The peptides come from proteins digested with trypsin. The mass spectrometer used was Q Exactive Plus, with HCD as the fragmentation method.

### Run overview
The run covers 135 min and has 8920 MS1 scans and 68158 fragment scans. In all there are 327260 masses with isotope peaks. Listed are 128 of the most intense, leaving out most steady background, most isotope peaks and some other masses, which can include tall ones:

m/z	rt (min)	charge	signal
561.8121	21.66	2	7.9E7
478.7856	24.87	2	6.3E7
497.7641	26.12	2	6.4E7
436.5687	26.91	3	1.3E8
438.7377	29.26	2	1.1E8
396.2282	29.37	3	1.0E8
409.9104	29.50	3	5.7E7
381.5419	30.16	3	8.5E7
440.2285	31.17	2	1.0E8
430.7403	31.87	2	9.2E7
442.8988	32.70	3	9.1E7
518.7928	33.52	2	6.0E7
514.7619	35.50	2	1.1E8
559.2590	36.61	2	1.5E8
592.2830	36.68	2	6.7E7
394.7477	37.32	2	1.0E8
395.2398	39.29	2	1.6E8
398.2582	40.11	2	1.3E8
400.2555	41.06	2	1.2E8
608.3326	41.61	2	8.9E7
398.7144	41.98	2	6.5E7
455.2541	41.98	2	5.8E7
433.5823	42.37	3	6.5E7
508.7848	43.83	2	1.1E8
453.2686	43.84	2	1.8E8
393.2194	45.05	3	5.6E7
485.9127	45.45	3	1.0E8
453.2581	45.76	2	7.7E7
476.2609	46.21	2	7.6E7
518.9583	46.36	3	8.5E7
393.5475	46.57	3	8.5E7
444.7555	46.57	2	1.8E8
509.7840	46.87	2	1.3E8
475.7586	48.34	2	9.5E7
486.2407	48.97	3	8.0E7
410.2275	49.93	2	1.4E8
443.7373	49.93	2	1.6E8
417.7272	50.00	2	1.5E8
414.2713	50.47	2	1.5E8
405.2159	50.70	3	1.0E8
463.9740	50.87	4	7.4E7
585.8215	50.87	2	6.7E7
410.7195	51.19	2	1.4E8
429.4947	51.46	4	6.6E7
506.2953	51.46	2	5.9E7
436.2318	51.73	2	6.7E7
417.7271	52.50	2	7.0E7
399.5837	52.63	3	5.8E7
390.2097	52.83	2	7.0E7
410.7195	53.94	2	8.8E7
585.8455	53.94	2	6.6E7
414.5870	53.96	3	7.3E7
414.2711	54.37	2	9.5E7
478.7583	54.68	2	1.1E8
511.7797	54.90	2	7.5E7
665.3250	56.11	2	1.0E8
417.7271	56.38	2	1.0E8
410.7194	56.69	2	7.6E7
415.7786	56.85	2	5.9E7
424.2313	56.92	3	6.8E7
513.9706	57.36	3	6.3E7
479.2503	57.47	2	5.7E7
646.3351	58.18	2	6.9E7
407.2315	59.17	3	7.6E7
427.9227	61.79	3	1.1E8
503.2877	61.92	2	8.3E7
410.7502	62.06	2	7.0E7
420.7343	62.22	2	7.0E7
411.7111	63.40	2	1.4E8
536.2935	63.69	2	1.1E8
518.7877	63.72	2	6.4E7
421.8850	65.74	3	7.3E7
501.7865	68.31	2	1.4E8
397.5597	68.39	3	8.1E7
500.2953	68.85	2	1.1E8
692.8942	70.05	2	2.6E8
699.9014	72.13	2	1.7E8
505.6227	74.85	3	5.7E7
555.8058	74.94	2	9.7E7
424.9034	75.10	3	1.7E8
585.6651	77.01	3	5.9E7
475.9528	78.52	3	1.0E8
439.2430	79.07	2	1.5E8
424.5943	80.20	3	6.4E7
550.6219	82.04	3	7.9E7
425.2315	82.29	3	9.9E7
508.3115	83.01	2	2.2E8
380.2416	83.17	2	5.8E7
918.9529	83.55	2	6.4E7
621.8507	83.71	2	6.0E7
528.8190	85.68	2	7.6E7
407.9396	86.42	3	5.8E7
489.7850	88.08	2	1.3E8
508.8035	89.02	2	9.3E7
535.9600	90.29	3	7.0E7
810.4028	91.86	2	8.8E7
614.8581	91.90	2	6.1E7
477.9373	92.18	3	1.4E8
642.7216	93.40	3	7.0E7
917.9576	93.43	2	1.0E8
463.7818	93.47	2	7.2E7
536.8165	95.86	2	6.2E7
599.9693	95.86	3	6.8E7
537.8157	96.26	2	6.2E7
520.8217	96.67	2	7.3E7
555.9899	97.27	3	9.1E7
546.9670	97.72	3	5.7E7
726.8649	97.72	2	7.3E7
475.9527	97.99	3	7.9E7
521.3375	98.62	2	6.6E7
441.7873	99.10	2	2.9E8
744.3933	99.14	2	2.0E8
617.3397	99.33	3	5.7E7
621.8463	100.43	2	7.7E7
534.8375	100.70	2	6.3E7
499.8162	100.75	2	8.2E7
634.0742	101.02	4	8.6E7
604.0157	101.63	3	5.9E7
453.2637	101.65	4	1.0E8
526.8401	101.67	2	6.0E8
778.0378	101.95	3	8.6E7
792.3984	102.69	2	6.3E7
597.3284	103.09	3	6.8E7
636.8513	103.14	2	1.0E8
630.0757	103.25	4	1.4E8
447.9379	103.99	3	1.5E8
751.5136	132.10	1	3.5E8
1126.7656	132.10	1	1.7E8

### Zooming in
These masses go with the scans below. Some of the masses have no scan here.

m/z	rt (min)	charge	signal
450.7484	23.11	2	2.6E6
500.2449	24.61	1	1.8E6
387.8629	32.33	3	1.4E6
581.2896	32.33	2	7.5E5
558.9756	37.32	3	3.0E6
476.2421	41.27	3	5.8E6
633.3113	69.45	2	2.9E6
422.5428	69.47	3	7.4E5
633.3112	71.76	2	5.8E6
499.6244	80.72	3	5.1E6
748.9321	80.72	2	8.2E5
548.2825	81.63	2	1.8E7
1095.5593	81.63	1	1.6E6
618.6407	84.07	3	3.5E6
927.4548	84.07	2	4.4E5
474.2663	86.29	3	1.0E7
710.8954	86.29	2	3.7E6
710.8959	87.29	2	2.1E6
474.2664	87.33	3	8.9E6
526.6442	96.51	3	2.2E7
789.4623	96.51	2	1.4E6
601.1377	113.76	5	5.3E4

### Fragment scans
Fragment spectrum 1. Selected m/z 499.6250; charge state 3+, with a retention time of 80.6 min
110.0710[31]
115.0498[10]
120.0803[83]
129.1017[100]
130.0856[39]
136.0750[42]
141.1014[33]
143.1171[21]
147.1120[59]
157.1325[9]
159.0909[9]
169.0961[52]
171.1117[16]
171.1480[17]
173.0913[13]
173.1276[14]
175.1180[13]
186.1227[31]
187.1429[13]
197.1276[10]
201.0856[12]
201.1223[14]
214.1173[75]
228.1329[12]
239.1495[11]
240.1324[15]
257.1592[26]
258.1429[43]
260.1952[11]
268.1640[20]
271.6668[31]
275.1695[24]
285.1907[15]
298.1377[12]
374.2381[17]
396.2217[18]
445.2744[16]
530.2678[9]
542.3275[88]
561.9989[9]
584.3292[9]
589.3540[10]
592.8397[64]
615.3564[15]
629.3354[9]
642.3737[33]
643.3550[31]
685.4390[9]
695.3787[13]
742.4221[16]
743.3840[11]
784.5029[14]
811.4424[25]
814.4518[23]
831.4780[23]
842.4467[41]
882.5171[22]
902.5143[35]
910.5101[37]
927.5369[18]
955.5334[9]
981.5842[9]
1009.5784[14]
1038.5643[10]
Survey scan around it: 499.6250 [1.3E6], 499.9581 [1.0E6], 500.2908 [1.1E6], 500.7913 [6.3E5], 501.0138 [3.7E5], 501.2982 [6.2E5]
Peaks accounted for:
y1+ 147.11
y2+ 275.17
y3+ 374.24
y4+ 445.27
y5+ 542.33
y5++ 271.67
y10++ 592.84
y11++ 642.37
b2+ 115.05
b3+ 214.12
b7+ 695.38
b8+ 842.45
b9+ 955.53
y1-H2O+ 129.10
y1-NH3+ 130.09
y2-H2O+ 257.16
y2-NH3+ 258.14
y10-NH3++ 584.33
a3+ 186.12
a8+ 814.45
a9+ 927.54
PA-CO internal 141.10
AV-CO internal 143.12
PA internal 169.10
AV internal 171.11
VP internal 197.13
VQ internal 228.13
PAV internal 268.16
PAVQ internal 396.22
PREF internal 530.27
PREFI internal 643.36
imm F 120.08
Peptide: GGVVPREFIPAVQK (prob. 99%)

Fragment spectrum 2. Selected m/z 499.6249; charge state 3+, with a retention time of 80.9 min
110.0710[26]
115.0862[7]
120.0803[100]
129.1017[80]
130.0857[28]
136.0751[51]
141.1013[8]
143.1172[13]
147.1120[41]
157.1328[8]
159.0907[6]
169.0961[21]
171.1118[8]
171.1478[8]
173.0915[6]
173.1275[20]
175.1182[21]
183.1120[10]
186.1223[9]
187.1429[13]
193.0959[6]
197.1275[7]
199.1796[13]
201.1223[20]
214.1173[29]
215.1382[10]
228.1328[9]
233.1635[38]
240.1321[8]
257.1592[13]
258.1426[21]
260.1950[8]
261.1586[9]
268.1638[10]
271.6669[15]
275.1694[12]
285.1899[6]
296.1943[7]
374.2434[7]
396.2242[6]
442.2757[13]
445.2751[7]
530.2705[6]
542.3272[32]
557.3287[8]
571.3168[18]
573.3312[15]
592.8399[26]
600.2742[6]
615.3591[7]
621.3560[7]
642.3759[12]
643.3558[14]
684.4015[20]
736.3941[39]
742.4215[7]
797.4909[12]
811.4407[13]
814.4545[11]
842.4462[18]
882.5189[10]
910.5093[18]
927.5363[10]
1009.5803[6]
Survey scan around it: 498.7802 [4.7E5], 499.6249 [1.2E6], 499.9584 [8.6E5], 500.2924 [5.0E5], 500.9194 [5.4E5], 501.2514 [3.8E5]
Same precursor as scan 1 and at about the same time. Shared peaks include scan 1's b8+, y1+, y2+, y4+, y5+, y5++, y10++ and y11++.
Peaks accounted for:
y1+ 147.11
y2+ 275.17
y4+ 445.28
y5+ 542.33
y5++ 271.67
y10++ 592.84
y11++ 642.38
b3+ 214.12
b8+ 842.45
y1-H2O+ 129.10
y1-NH3+ 130.09
y2-H2O+ 257.16
y2-NH3+ 258.14
a3+ 186.12
a8+ 814.45
PAV internal 268.16
VVP internal 296.19
PAVQ internal 396.22
PREF internal 530.27
PREFI internal 643.36
imm F 120.08
Peptide: GGVVPREFIPAVQK (prob. 99%)

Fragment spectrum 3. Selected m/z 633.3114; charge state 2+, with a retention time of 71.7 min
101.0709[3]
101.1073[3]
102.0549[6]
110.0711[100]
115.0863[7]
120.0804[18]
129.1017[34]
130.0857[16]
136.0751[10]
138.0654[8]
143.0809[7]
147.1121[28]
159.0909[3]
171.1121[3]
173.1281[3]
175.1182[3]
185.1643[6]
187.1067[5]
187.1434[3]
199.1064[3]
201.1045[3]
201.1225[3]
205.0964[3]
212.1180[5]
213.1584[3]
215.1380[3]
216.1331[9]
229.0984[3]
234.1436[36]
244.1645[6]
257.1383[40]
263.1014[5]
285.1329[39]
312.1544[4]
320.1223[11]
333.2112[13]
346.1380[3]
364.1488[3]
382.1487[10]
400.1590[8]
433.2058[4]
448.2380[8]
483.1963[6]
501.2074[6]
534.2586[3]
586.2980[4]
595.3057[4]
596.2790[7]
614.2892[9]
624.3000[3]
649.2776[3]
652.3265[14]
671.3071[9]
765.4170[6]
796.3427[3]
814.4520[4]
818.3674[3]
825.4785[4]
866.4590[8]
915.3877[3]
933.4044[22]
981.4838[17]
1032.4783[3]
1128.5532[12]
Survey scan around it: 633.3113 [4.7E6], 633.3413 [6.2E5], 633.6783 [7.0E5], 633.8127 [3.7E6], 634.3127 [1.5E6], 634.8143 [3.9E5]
Peaks accounted for:
y1+ 147.11
y2+ 234.14
y3+ 333.21
y4+ 448.24
y5+ 595.31
y6+ 652.33
y7+ 765.42
y8+ 866.46
y9+ 981.48
y10+ 1128.55
b2+ 285.13
b3+ 400.16
b4+ 501.21
b5+ 614.29
b6+ 671.31
b8+ 933.40
b9+ 1032.48
y1-H2O+ 129.10
y1-NH3+ 130.09
y2-H2O+ 216.13
b3-H2O+ 382.15
b4-H2O+ 483.20
b5-H2O+ 596.28
b8-H2O+ 915.39
a2+ 257.14
a5+ 586.30
parent-H2O++ 624.30
IG internal 171.11
VS internal 187.11
TI-CO internal 187.14
GF internal 205.10
TI internal 215.14
FD internal 263.10
GFD internal 320.12
FDT-H2O internal 346.14
FDT internal 364.15
IGFD internal 433.21
imm K 101.11
imm H 110.07
imm F 120.08
Peptide: HFDTIGFDVSK (prob. 99%)

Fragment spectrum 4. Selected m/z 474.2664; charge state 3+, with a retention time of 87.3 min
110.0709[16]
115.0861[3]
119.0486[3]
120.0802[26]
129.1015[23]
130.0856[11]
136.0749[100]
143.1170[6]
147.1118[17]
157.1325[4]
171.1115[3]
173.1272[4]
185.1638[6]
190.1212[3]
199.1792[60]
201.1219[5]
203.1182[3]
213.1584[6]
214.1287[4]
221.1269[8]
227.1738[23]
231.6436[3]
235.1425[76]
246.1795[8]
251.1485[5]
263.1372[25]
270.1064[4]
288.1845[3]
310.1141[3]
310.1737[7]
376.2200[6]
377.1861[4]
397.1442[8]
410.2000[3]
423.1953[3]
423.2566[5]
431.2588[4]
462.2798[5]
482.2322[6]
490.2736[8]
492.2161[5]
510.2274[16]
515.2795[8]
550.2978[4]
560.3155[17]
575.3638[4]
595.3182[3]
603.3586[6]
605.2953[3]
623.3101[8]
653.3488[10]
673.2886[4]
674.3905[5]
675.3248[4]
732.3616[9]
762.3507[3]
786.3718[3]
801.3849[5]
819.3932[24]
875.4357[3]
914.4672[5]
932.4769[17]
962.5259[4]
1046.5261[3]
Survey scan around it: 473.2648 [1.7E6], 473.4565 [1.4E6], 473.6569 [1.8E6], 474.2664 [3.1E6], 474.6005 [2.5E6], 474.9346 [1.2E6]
Peaks accounted for:
y1+ 147.11
y2+ 310.17
y3+ 423.26
y4+ 560.32
y6+ 732.36
y7+ 819.39
y7++ 410.20
y8+ 932.48
b2+ 263.14
b3+ 376.22
y1-H2O+ 129.10
y1-NH3+ 130.09
y7-H2O+ 801.38
y8-H2O+ 914.47
a2+ 235.14
LS-CO internal 173.13
VL-CO internal 185.16
LI-CO internal 199.18
LS internal 201.12
VL internal 213.16
LI internal 227.17
HI internal 251.15
GDH internal 310.11
SGDH internal 397.14
GDHI internal 423.20
imm H 110.07
imm Y 136.07
Peptide: YVLILSGDHIYK (prob. 99%)

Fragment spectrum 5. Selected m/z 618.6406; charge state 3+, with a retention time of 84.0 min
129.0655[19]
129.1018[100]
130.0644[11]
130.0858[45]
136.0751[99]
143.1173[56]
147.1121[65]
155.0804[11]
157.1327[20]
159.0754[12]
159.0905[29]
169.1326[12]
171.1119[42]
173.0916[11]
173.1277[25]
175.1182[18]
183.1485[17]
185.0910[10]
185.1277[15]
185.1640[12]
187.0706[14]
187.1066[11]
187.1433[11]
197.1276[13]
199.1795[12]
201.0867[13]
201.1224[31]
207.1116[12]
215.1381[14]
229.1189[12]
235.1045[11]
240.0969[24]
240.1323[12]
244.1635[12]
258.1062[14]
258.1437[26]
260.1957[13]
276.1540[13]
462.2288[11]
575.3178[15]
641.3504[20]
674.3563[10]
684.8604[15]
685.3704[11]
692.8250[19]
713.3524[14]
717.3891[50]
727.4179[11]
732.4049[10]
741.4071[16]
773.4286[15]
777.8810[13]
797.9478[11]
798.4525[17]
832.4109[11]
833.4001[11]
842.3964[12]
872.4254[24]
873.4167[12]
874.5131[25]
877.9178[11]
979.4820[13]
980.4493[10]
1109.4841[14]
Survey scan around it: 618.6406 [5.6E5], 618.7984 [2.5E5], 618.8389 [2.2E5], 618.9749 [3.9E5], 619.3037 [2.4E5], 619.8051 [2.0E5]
Peaks accounted for:
y1+ 147.11
y2+ 276.15
y3+ 462.23
y4+ 575.32
y10++ 692.83
y12++ 777.88
y13++ 842.40
y14++ 877.92
b2+ 171.11
y1-H2O+ 129.10
y1-NH3+ 130.09
y2-H2O+ 258.14
y13-H2O++ 833.40
a2+ 143.12
AEG-H2O internal 240.10
AEG internal 258.11
imm Y 136.08
imm W 159.09
Peptide: VAEGIYYDRPDIWEK (prob. 99%)

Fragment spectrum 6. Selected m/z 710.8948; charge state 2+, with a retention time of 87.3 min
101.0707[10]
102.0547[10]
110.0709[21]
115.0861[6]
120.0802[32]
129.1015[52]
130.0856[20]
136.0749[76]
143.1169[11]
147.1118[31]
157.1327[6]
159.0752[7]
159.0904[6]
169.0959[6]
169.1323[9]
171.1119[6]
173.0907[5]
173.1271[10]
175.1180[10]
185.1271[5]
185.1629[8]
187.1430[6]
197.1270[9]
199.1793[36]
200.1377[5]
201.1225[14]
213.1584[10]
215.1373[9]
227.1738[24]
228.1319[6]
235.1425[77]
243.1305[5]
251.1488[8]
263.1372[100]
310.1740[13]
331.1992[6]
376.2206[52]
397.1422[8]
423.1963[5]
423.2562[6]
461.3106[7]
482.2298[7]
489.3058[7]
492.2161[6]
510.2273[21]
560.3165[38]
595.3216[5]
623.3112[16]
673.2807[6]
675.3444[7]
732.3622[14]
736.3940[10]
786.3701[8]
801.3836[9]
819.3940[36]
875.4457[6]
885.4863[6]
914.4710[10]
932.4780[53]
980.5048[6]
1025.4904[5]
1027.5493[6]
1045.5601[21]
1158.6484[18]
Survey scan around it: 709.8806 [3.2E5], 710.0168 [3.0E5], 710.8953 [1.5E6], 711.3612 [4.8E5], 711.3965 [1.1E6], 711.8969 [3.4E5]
The same neutral mass as scan 4, at another charge and at about the same time. Shared peaks include scan 4's b3+, y1+, y2+, y3+, y4+, y6+, y7+ and y8+.
Peaks accounted for:
y1+ 147.11
y2+ 310.17
y3+ 423.26
y4+ 560.32
y5+ 675.34
y6+ 732.36
y7+ 819.39
y8+ 932.48
y9+ 1045.56
y10+ 1158.65
b2+ 263.14
b3+ 376.22
b4+ 489.31
y1-H2O+ 129.10
y1-NH3+ 130.09
y7-H2O+ 801.38
y8-H2O+ 914.47
y9-H2O+ 1027.55
b9-H2O+ 980.50
a2+ 235.14
a4+ 461.31
LS-CO internal 173.13
VL-CO internal 185.16
LI-CO internal 199.18
LS internal 201.12
VL internal 213.16
LI internal 227.17
HI internal 251.15
SGDH internal 397.14
GDHI internal 423.20
imm H 110.07
imm Y 136.07
Peptide: YVLILSGDHIYK (prob. 99%)

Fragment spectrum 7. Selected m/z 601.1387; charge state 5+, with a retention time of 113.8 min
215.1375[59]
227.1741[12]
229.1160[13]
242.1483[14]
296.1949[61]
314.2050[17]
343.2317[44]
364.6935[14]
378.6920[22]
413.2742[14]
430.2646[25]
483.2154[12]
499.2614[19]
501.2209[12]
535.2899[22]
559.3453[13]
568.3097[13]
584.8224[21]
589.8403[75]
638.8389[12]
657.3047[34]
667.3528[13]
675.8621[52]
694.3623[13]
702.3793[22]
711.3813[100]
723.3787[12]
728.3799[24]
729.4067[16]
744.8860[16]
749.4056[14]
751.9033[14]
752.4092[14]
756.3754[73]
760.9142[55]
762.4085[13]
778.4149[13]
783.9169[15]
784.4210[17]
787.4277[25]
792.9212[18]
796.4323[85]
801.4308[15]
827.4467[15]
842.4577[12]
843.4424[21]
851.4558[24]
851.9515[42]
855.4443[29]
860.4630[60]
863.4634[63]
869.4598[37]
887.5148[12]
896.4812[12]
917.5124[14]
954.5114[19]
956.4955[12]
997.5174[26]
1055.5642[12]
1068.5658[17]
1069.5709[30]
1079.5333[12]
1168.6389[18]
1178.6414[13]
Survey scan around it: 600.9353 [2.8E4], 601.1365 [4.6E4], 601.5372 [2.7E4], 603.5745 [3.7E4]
Peaks accounted for:
y3+ 343.23
y4+ 430.26
y10++ 589.84
y12++ 675.86
y13++ 711.38
y14++ 760.91
y15++ 796.43
y16++ 860.46
y24+++ 863.46
y25+++ 896.48
b2+ 215.14
b3+ 314.21
b4+ 413.27
b10+ 1069.57
b10++ 535.29
b11+ 1168.64
b11++ 584.82
y11-NH3++ 638.84
y12-NH3++ 667.35
y13-H2O++ 702.38
y14-H2O++ 751.90
y14-NH3++ 752.41
y15-H2O++ 787.43
y16-H2O++ 851.46
y16-NH3++ 851.95
b3-H2O+ 296.19
LQ internal 242.15
PTRGMN internal 657.30
Peptide: ITVVPTRGMNVLQAVAGDVRLGWHSPVK isolated at M+1 (prob. 90%)

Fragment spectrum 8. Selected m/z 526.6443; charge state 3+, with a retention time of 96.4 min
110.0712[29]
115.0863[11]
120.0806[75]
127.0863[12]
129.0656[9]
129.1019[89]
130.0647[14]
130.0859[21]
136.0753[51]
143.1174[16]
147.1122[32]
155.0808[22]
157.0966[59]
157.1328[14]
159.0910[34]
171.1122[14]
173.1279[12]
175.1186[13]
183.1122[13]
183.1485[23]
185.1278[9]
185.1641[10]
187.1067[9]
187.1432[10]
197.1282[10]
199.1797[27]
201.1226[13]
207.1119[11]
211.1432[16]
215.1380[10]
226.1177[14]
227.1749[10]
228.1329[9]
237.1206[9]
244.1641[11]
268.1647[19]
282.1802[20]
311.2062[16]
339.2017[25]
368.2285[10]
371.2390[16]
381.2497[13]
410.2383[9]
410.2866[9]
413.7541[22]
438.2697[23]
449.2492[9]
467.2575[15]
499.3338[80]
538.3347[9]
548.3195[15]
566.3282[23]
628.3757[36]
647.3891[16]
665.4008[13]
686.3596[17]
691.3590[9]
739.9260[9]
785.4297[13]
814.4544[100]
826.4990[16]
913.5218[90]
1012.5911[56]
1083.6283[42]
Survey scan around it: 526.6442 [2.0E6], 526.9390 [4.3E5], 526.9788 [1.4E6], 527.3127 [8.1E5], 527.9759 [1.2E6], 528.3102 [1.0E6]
Peaks accounted for:
y1+ 147.11
y4+ 499.33
y5+ 628.38
y6+ 814.45
y7+ 913.52
y8+ 1012.59
y9+ 1083.63
y11++ 647.39
y14++ 739.93
b2+ 157.10
b3+ 228.13
b7+ 566.33
b8+ 665.40
y1-NH3+ 130.09
b7-H2O+ 548.32
a2+ 129.10
a7+ 538.33
GP-CO internal 127.09
GA internal 129.07
AV-CO internal 143.12
GP internal 155.08
LA-CO internal 157.13
AV internal 171.11
PL-CO internal 183.15
LA internal 185.13
PV internal 197.13
PL internal 211.14
AGP internal 226.12
GPL internal 268.16
PLA internal 282.18
AGPL internal 339.20
PLAV internal 381.25
imm W 159.09
Peptide: VGAGPLAVVWEPVRK (prob. 99%)

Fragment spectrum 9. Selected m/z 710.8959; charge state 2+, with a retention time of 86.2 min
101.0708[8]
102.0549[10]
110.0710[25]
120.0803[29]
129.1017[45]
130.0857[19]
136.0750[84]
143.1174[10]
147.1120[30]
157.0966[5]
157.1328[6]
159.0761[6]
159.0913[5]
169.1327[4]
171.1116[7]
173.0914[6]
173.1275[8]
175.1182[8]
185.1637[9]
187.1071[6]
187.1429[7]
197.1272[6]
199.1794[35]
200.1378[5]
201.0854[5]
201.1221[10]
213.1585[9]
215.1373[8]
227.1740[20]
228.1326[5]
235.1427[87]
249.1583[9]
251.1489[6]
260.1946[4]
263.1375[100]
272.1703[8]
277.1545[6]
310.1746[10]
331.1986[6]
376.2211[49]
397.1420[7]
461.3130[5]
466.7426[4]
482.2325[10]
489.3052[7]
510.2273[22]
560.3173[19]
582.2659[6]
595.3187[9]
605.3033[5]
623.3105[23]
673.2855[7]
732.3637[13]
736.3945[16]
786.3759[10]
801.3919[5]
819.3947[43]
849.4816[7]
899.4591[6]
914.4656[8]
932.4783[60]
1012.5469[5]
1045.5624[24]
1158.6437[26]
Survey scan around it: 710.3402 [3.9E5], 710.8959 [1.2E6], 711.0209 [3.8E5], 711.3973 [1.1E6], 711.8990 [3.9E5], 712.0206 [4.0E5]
Same neutral mass as scan 4, in a different charge state. Shared peaks include scan 4's b2+, b3+, y1+, y2+, y4+, y6+, y7+ and y8+.
Peaks accounted for:
y1+ 147.11
y2+ 310.17
y4+ 560.32
y6+ 732.36
y7+ 819.39
y8+ 932.48
y8++ 466.74
y9+ 1045.56
y10+ 1158.64
b2+ 263.14
b3+ 376.22
b4+ 489.31
y1-H2O+ 129.10
y1-NH3+ 130.09
y7-H2O+ 801.39
y8-H2O+ 914.47
a2+ 235.14
a4+ 461.31
LS-CO internal 173.13
VL-CO internal 185.16
LI-CO internal 199.18
LS internal 201.12
VL internal 213.16
LI internal 227.17
IY-CO internal 249.16
HI internal 251.15
IY internal 277.15
SGDH internal 397.14
imm H 110.07
imm Y 136.08
Peptide: YVLILSGDHIYK (prob. 99%)

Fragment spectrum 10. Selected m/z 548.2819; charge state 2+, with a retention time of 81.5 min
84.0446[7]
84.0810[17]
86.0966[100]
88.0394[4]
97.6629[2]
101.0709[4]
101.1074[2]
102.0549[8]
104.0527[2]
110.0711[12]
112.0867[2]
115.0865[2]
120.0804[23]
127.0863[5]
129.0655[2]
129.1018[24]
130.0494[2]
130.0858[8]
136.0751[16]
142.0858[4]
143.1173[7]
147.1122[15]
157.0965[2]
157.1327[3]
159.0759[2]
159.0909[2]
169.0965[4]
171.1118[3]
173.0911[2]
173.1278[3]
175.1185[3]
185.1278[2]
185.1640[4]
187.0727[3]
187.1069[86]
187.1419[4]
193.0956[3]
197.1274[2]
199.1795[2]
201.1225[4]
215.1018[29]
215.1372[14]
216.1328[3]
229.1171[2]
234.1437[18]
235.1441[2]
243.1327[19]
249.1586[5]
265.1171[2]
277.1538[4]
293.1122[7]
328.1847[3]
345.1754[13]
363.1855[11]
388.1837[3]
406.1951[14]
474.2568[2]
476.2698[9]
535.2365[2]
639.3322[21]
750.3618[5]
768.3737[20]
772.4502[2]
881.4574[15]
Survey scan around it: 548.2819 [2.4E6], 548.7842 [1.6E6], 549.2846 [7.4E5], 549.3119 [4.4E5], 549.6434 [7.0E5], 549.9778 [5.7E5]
Peaks accounted for:
y1+ 147.11
y2+ 234.14
y3+ 363.19
y4+ 476.27
y5+ 639.33
y6+ 768.37
y7+ 881.46
b2+ 215.10
b3+ 328.18
y1-H2O+ 129.10
y1-NH3+ 130.09
y2-H2O+ 216.13
y3-H2O+ 345.18
y6-H2O+ 750.36
a1+ 88.04
a2+ 187.11
IE-CO internal 215.14
IE internal 243.13
YI-CO internal 249.16
EY-CO internal 265.12
YI internal 277.15
EY internal 293.11
IEY-H2O internal 388.18
IEY internal 406.20
EYIE internal 535.24
imm E-H2O 84.04
imm K-NH3 84.08
imm L/I 86.10
imm K 101.11
imm E 102.05
imm Y 136.08
Peptide: DVIEYIESK (prob. 99%)

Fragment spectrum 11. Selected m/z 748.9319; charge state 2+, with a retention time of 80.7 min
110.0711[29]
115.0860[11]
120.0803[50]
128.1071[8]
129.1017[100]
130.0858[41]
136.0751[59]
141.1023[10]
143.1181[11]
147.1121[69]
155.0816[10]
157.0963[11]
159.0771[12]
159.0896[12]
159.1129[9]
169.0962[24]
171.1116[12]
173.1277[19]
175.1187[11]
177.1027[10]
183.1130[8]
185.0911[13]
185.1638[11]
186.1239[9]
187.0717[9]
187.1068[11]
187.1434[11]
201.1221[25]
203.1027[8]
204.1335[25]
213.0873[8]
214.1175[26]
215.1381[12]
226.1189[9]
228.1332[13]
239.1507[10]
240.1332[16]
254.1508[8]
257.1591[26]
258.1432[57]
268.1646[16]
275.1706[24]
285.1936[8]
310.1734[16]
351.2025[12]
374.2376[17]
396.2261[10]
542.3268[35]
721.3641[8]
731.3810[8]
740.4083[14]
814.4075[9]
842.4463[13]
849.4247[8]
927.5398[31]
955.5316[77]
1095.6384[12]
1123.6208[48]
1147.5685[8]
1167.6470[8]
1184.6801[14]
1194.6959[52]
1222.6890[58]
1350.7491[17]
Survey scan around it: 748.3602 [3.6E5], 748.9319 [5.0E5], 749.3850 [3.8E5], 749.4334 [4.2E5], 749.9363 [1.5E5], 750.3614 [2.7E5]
The same neutral mass as scan 2, in a different charge state and at about the same time. The peaks in common include scan 2's b3+, b8+, y1+, y2+ and y5+.
Peaks accounted for:
y1+ 147.11
y2+ 275.17
y3+ 374.24
y5+ 542.33
y10+ 1184.68
b3+ 214.12
b8+ 842.45
b9+ 955.53
b11+ 1123.62
b12+ 1222.69
b13+ 1350.75
y1-H2O+ 129.10
y1-NH3+ 130.09
y2-H2O+ 257.16
y2-NH3+ 258.14
y10-NH3+ 1167.65
a3+ 186.12
a9+ 927.54
a12+ 1194.70
PA-CO internal 141.10
AV-CO internal 143.12
GV internal 157.10
PA internal 169.10
AV internal 171.11
VQ internal 228.13
PAV internal 268.16
PREFIP internal 740.41
imm F 120.08
Peptide: GGVVPREFIPAVQK (prob. 99%)

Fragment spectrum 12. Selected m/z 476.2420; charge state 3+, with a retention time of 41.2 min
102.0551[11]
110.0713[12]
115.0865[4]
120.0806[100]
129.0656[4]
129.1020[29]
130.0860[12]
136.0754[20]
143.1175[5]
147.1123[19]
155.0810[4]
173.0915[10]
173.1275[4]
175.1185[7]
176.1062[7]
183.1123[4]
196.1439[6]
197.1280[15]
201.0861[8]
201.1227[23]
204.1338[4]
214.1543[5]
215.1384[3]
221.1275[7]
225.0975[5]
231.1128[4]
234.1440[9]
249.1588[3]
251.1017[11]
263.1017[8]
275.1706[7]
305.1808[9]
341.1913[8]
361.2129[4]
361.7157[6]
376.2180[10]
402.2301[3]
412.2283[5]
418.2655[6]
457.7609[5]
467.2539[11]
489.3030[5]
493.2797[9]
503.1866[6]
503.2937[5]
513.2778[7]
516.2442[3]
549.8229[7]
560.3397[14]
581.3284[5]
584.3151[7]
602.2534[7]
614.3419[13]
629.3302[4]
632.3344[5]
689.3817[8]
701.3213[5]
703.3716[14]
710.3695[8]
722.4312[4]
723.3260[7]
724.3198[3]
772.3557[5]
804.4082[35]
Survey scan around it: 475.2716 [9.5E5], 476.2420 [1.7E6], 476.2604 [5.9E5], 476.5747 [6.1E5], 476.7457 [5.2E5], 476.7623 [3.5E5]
Peaks accounted for:
y1+ 147.11
y2+ 204.13
y3+ 341.19
y4+ 412.23
y5+ 513.28
y6+ 584.32
b4+ 503.19
b5+ 602.25
b6+ 701.32
b7+ 772.36
y1-H2O+ 129.10
y1-NH3+ 130.09
a2+ 251.10
imm H 110.07
imm Y 136.08
Peptide: DYSHVVAAATAHGK (prob. 99%)

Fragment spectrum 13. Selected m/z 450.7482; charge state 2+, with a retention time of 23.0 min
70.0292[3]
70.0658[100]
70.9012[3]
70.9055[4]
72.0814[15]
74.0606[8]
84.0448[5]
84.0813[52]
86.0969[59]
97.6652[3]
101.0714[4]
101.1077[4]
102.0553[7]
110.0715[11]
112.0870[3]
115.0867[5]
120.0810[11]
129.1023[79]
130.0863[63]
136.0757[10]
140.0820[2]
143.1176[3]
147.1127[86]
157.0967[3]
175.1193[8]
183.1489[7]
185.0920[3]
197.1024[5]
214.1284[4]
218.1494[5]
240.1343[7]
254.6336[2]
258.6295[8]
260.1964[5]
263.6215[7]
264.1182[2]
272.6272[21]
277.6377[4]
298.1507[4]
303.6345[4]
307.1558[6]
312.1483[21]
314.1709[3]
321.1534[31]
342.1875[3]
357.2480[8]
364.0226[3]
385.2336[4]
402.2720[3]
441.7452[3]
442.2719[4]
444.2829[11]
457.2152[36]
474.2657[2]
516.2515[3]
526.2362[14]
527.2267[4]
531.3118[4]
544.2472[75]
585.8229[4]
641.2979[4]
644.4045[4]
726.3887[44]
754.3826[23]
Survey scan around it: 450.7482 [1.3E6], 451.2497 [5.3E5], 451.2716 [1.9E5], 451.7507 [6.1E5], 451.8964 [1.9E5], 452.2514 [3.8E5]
Peaks accounted for:
y1+ 147.11
y2+ 260.20
y3+ 357.25
y4+ 444.28
b2+ 214.13
b3+ 342.19
b4+ 457.22
b5+ 544.25
b5++ 272.63
b6+ 641.30
b6++ 321.15
b7+ 754.38
y1-H2O+ 129.10
y1-NH3+ 130.09
b2-NH3+ 197.10
b5-H2O+ 526.24
b5-H2O++ 263.62
b6-H2O++ 312.15
a5+ 516.25
a7+ 726.39
parent-H2O++ 441.75
SP-CO internal 157.10
SP internal 185.09
imm P 70.07
imm Q-NH3 84.04
imm K-NH3 84.08
imm L/I 86.10
imm Q 101.07
imm K 101.11
imm R-NH3 112.09
Peptide: GRQDSPIK (prob. 99%)

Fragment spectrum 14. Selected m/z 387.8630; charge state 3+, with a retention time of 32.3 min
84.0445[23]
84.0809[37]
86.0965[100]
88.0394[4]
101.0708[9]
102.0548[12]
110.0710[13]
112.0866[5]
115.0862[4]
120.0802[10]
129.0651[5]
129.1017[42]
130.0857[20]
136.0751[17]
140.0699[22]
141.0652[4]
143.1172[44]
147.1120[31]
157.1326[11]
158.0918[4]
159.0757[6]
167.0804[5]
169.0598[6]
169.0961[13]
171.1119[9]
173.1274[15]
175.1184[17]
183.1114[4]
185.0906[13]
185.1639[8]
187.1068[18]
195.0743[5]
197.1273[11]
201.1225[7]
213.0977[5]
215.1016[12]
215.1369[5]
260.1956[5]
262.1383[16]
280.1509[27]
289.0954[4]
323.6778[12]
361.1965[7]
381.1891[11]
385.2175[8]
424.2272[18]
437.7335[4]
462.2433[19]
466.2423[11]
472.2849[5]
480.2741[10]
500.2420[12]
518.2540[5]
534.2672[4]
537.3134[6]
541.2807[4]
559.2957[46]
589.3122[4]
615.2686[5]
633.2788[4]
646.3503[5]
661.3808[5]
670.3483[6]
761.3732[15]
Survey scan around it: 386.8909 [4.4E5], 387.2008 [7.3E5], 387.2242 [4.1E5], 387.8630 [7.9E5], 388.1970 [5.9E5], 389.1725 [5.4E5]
Peaks accounted for:
y1+ 147.11
y2+ 262.14
y5+ 646.35
y5++ 323.68
y6+ 761.37
y6++ 381.19
y7++ 437.73
y8++ 466.24
y1-H2O+ 129.10
y1-NH3+ 130.09
a1+ 102.05
DLR internal 385.22
DLRN[Deamidated] internal 500.24
imm E-H2O 84.04
imm K-NH3 84.08
imm L/I 86.10
imm D 88.04
imm R-NH3 112.09
Peptide: ETGIDLRN[Deamidated]DK (prob. 98%)

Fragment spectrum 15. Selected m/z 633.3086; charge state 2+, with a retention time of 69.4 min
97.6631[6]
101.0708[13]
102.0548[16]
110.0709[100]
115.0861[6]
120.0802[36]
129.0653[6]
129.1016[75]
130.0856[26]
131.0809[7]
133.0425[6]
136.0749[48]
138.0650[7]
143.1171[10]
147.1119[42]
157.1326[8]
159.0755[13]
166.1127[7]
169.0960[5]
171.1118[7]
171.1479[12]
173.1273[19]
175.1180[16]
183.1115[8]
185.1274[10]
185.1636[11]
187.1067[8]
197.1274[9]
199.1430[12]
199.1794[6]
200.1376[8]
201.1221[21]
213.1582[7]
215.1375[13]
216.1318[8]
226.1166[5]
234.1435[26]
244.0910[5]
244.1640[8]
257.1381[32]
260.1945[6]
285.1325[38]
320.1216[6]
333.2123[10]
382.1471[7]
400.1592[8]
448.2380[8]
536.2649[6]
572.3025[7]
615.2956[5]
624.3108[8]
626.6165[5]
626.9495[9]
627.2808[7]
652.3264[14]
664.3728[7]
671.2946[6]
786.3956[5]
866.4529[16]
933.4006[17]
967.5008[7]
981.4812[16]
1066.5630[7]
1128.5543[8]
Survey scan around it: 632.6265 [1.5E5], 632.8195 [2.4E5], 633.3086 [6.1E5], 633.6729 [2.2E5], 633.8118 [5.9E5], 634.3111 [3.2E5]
The same precursor as scan 3, but 2 min earlier. The peaks in common include that scan's y1+, y2+, y3+, y4+, y6+, y8+, y9+ and y10+.
Peaks accounted for:
y1+ 147.11
y2+ 234.14
y3+ 333.21
y4+ 448.24
y6+ 652.33
y8+ 866.45
y9+ 981.48
y10+ 1128.55
b2+ 285.13
b3+ 400.16
b8+ 933.40
y1-H2O+ 129.10
y1-NH3+ 130.09
y2-H2O+ 216.13
b3-H2O+ 382.15
a2+ 257.14
IG-CO internal 143.12
VS-H2O internal 169.10
IG internal 171.11
VS internal 187.11
TI-H2O internal 197.13
TI internal 215.14
GFD internal 320.12
imm H 110.07
imm F 120.08
Peptide: HFDTIGFDVSK (prob. 99%)

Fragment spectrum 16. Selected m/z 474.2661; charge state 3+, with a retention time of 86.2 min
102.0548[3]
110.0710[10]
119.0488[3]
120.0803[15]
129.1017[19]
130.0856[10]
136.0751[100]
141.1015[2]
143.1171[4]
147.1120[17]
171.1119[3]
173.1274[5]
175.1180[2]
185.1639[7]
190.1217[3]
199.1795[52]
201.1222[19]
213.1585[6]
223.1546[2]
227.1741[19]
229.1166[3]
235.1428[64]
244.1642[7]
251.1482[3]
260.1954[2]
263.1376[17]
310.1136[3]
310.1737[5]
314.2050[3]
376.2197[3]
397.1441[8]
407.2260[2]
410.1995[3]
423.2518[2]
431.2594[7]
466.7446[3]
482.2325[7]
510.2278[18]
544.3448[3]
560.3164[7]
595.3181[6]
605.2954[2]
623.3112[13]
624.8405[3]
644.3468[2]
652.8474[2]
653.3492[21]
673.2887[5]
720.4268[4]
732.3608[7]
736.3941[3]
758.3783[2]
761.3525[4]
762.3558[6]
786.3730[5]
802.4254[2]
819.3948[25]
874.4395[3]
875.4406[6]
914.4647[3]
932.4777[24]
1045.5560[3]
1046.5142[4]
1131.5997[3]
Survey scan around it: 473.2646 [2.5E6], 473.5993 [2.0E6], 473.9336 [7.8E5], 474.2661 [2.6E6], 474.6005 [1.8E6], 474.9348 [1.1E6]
The same neutral mass as scan 9, at another charge and at about the same time. Recurring here: scan 9's y1+, y2+, y4+, y6+, y7+, y8+, y8++ and y9+.
Peaks accounted for:
y1+ 147.11
y2+ 310.17
y3+ 423.25
y4+ 560.32
y6+ 732.36
y7+ 819.39
y7++ 410.20
y8+ 932.48
y8++ 466.74
y9+ 1045.56
b2+ 263.14
b3+ 376.22
y1-H2O+ 129.10
y1-NH3+ 130.09
y8-H2O+ 914.46
a2+ 235.14
LS-CO internal 173.13
VL-CO internal 185.16
LI-CO internal 199.18
LS internal 201.12
VL internal 213.16
HI-CO internal 223.15
LI internal 227.17
HI internal 251.15
GDH internal 310.11
ILS internal 314.21
SGDH internal 397.14
imm H 110.07
imm Y 136.08
Peptide: YVLILSGDHIYK (prob. 99%)

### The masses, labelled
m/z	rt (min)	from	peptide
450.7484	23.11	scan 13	GRQDSPIK
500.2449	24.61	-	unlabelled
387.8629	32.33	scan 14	ETGIDLRN[Deamidated]DK
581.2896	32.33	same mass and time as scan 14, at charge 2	ETGIDLRN[Deamidated]DK
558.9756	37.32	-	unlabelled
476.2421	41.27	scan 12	DYSHVVAAATAHGK
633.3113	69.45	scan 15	HFDTIGFDVSK
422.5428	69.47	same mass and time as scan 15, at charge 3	HFDTIGFDVSK
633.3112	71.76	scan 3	HFDTIGFDVSK
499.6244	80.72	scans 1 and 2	GGVVPREFIPAVQK
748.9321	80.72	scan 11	GGVVPREFIPAVQK
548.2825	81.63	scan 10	DVIEYIESK
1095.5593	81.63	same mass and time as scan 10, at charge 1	DVIEYIESK
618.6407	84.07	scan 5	VAEGIYYDRPDIWEK
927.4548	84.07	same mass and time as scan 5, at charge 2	VAEGIYYDRPDIWEK
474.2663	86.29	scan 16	YVLILSGDHIYK
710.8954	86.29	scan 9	YVLILSGDHIYK
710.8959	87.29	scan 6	YVLILSGDHIYK
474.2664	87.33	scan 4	YVLILSGDHIYK
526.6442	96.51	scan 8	VGAGPLAVVWEPVRK
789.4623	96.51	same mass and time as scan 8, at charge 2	VGAGPLAVVWEPVRK
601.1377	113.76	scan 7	ITVVPTRGMNVLQAVAGDVRLGWHSPVK isolated at M+1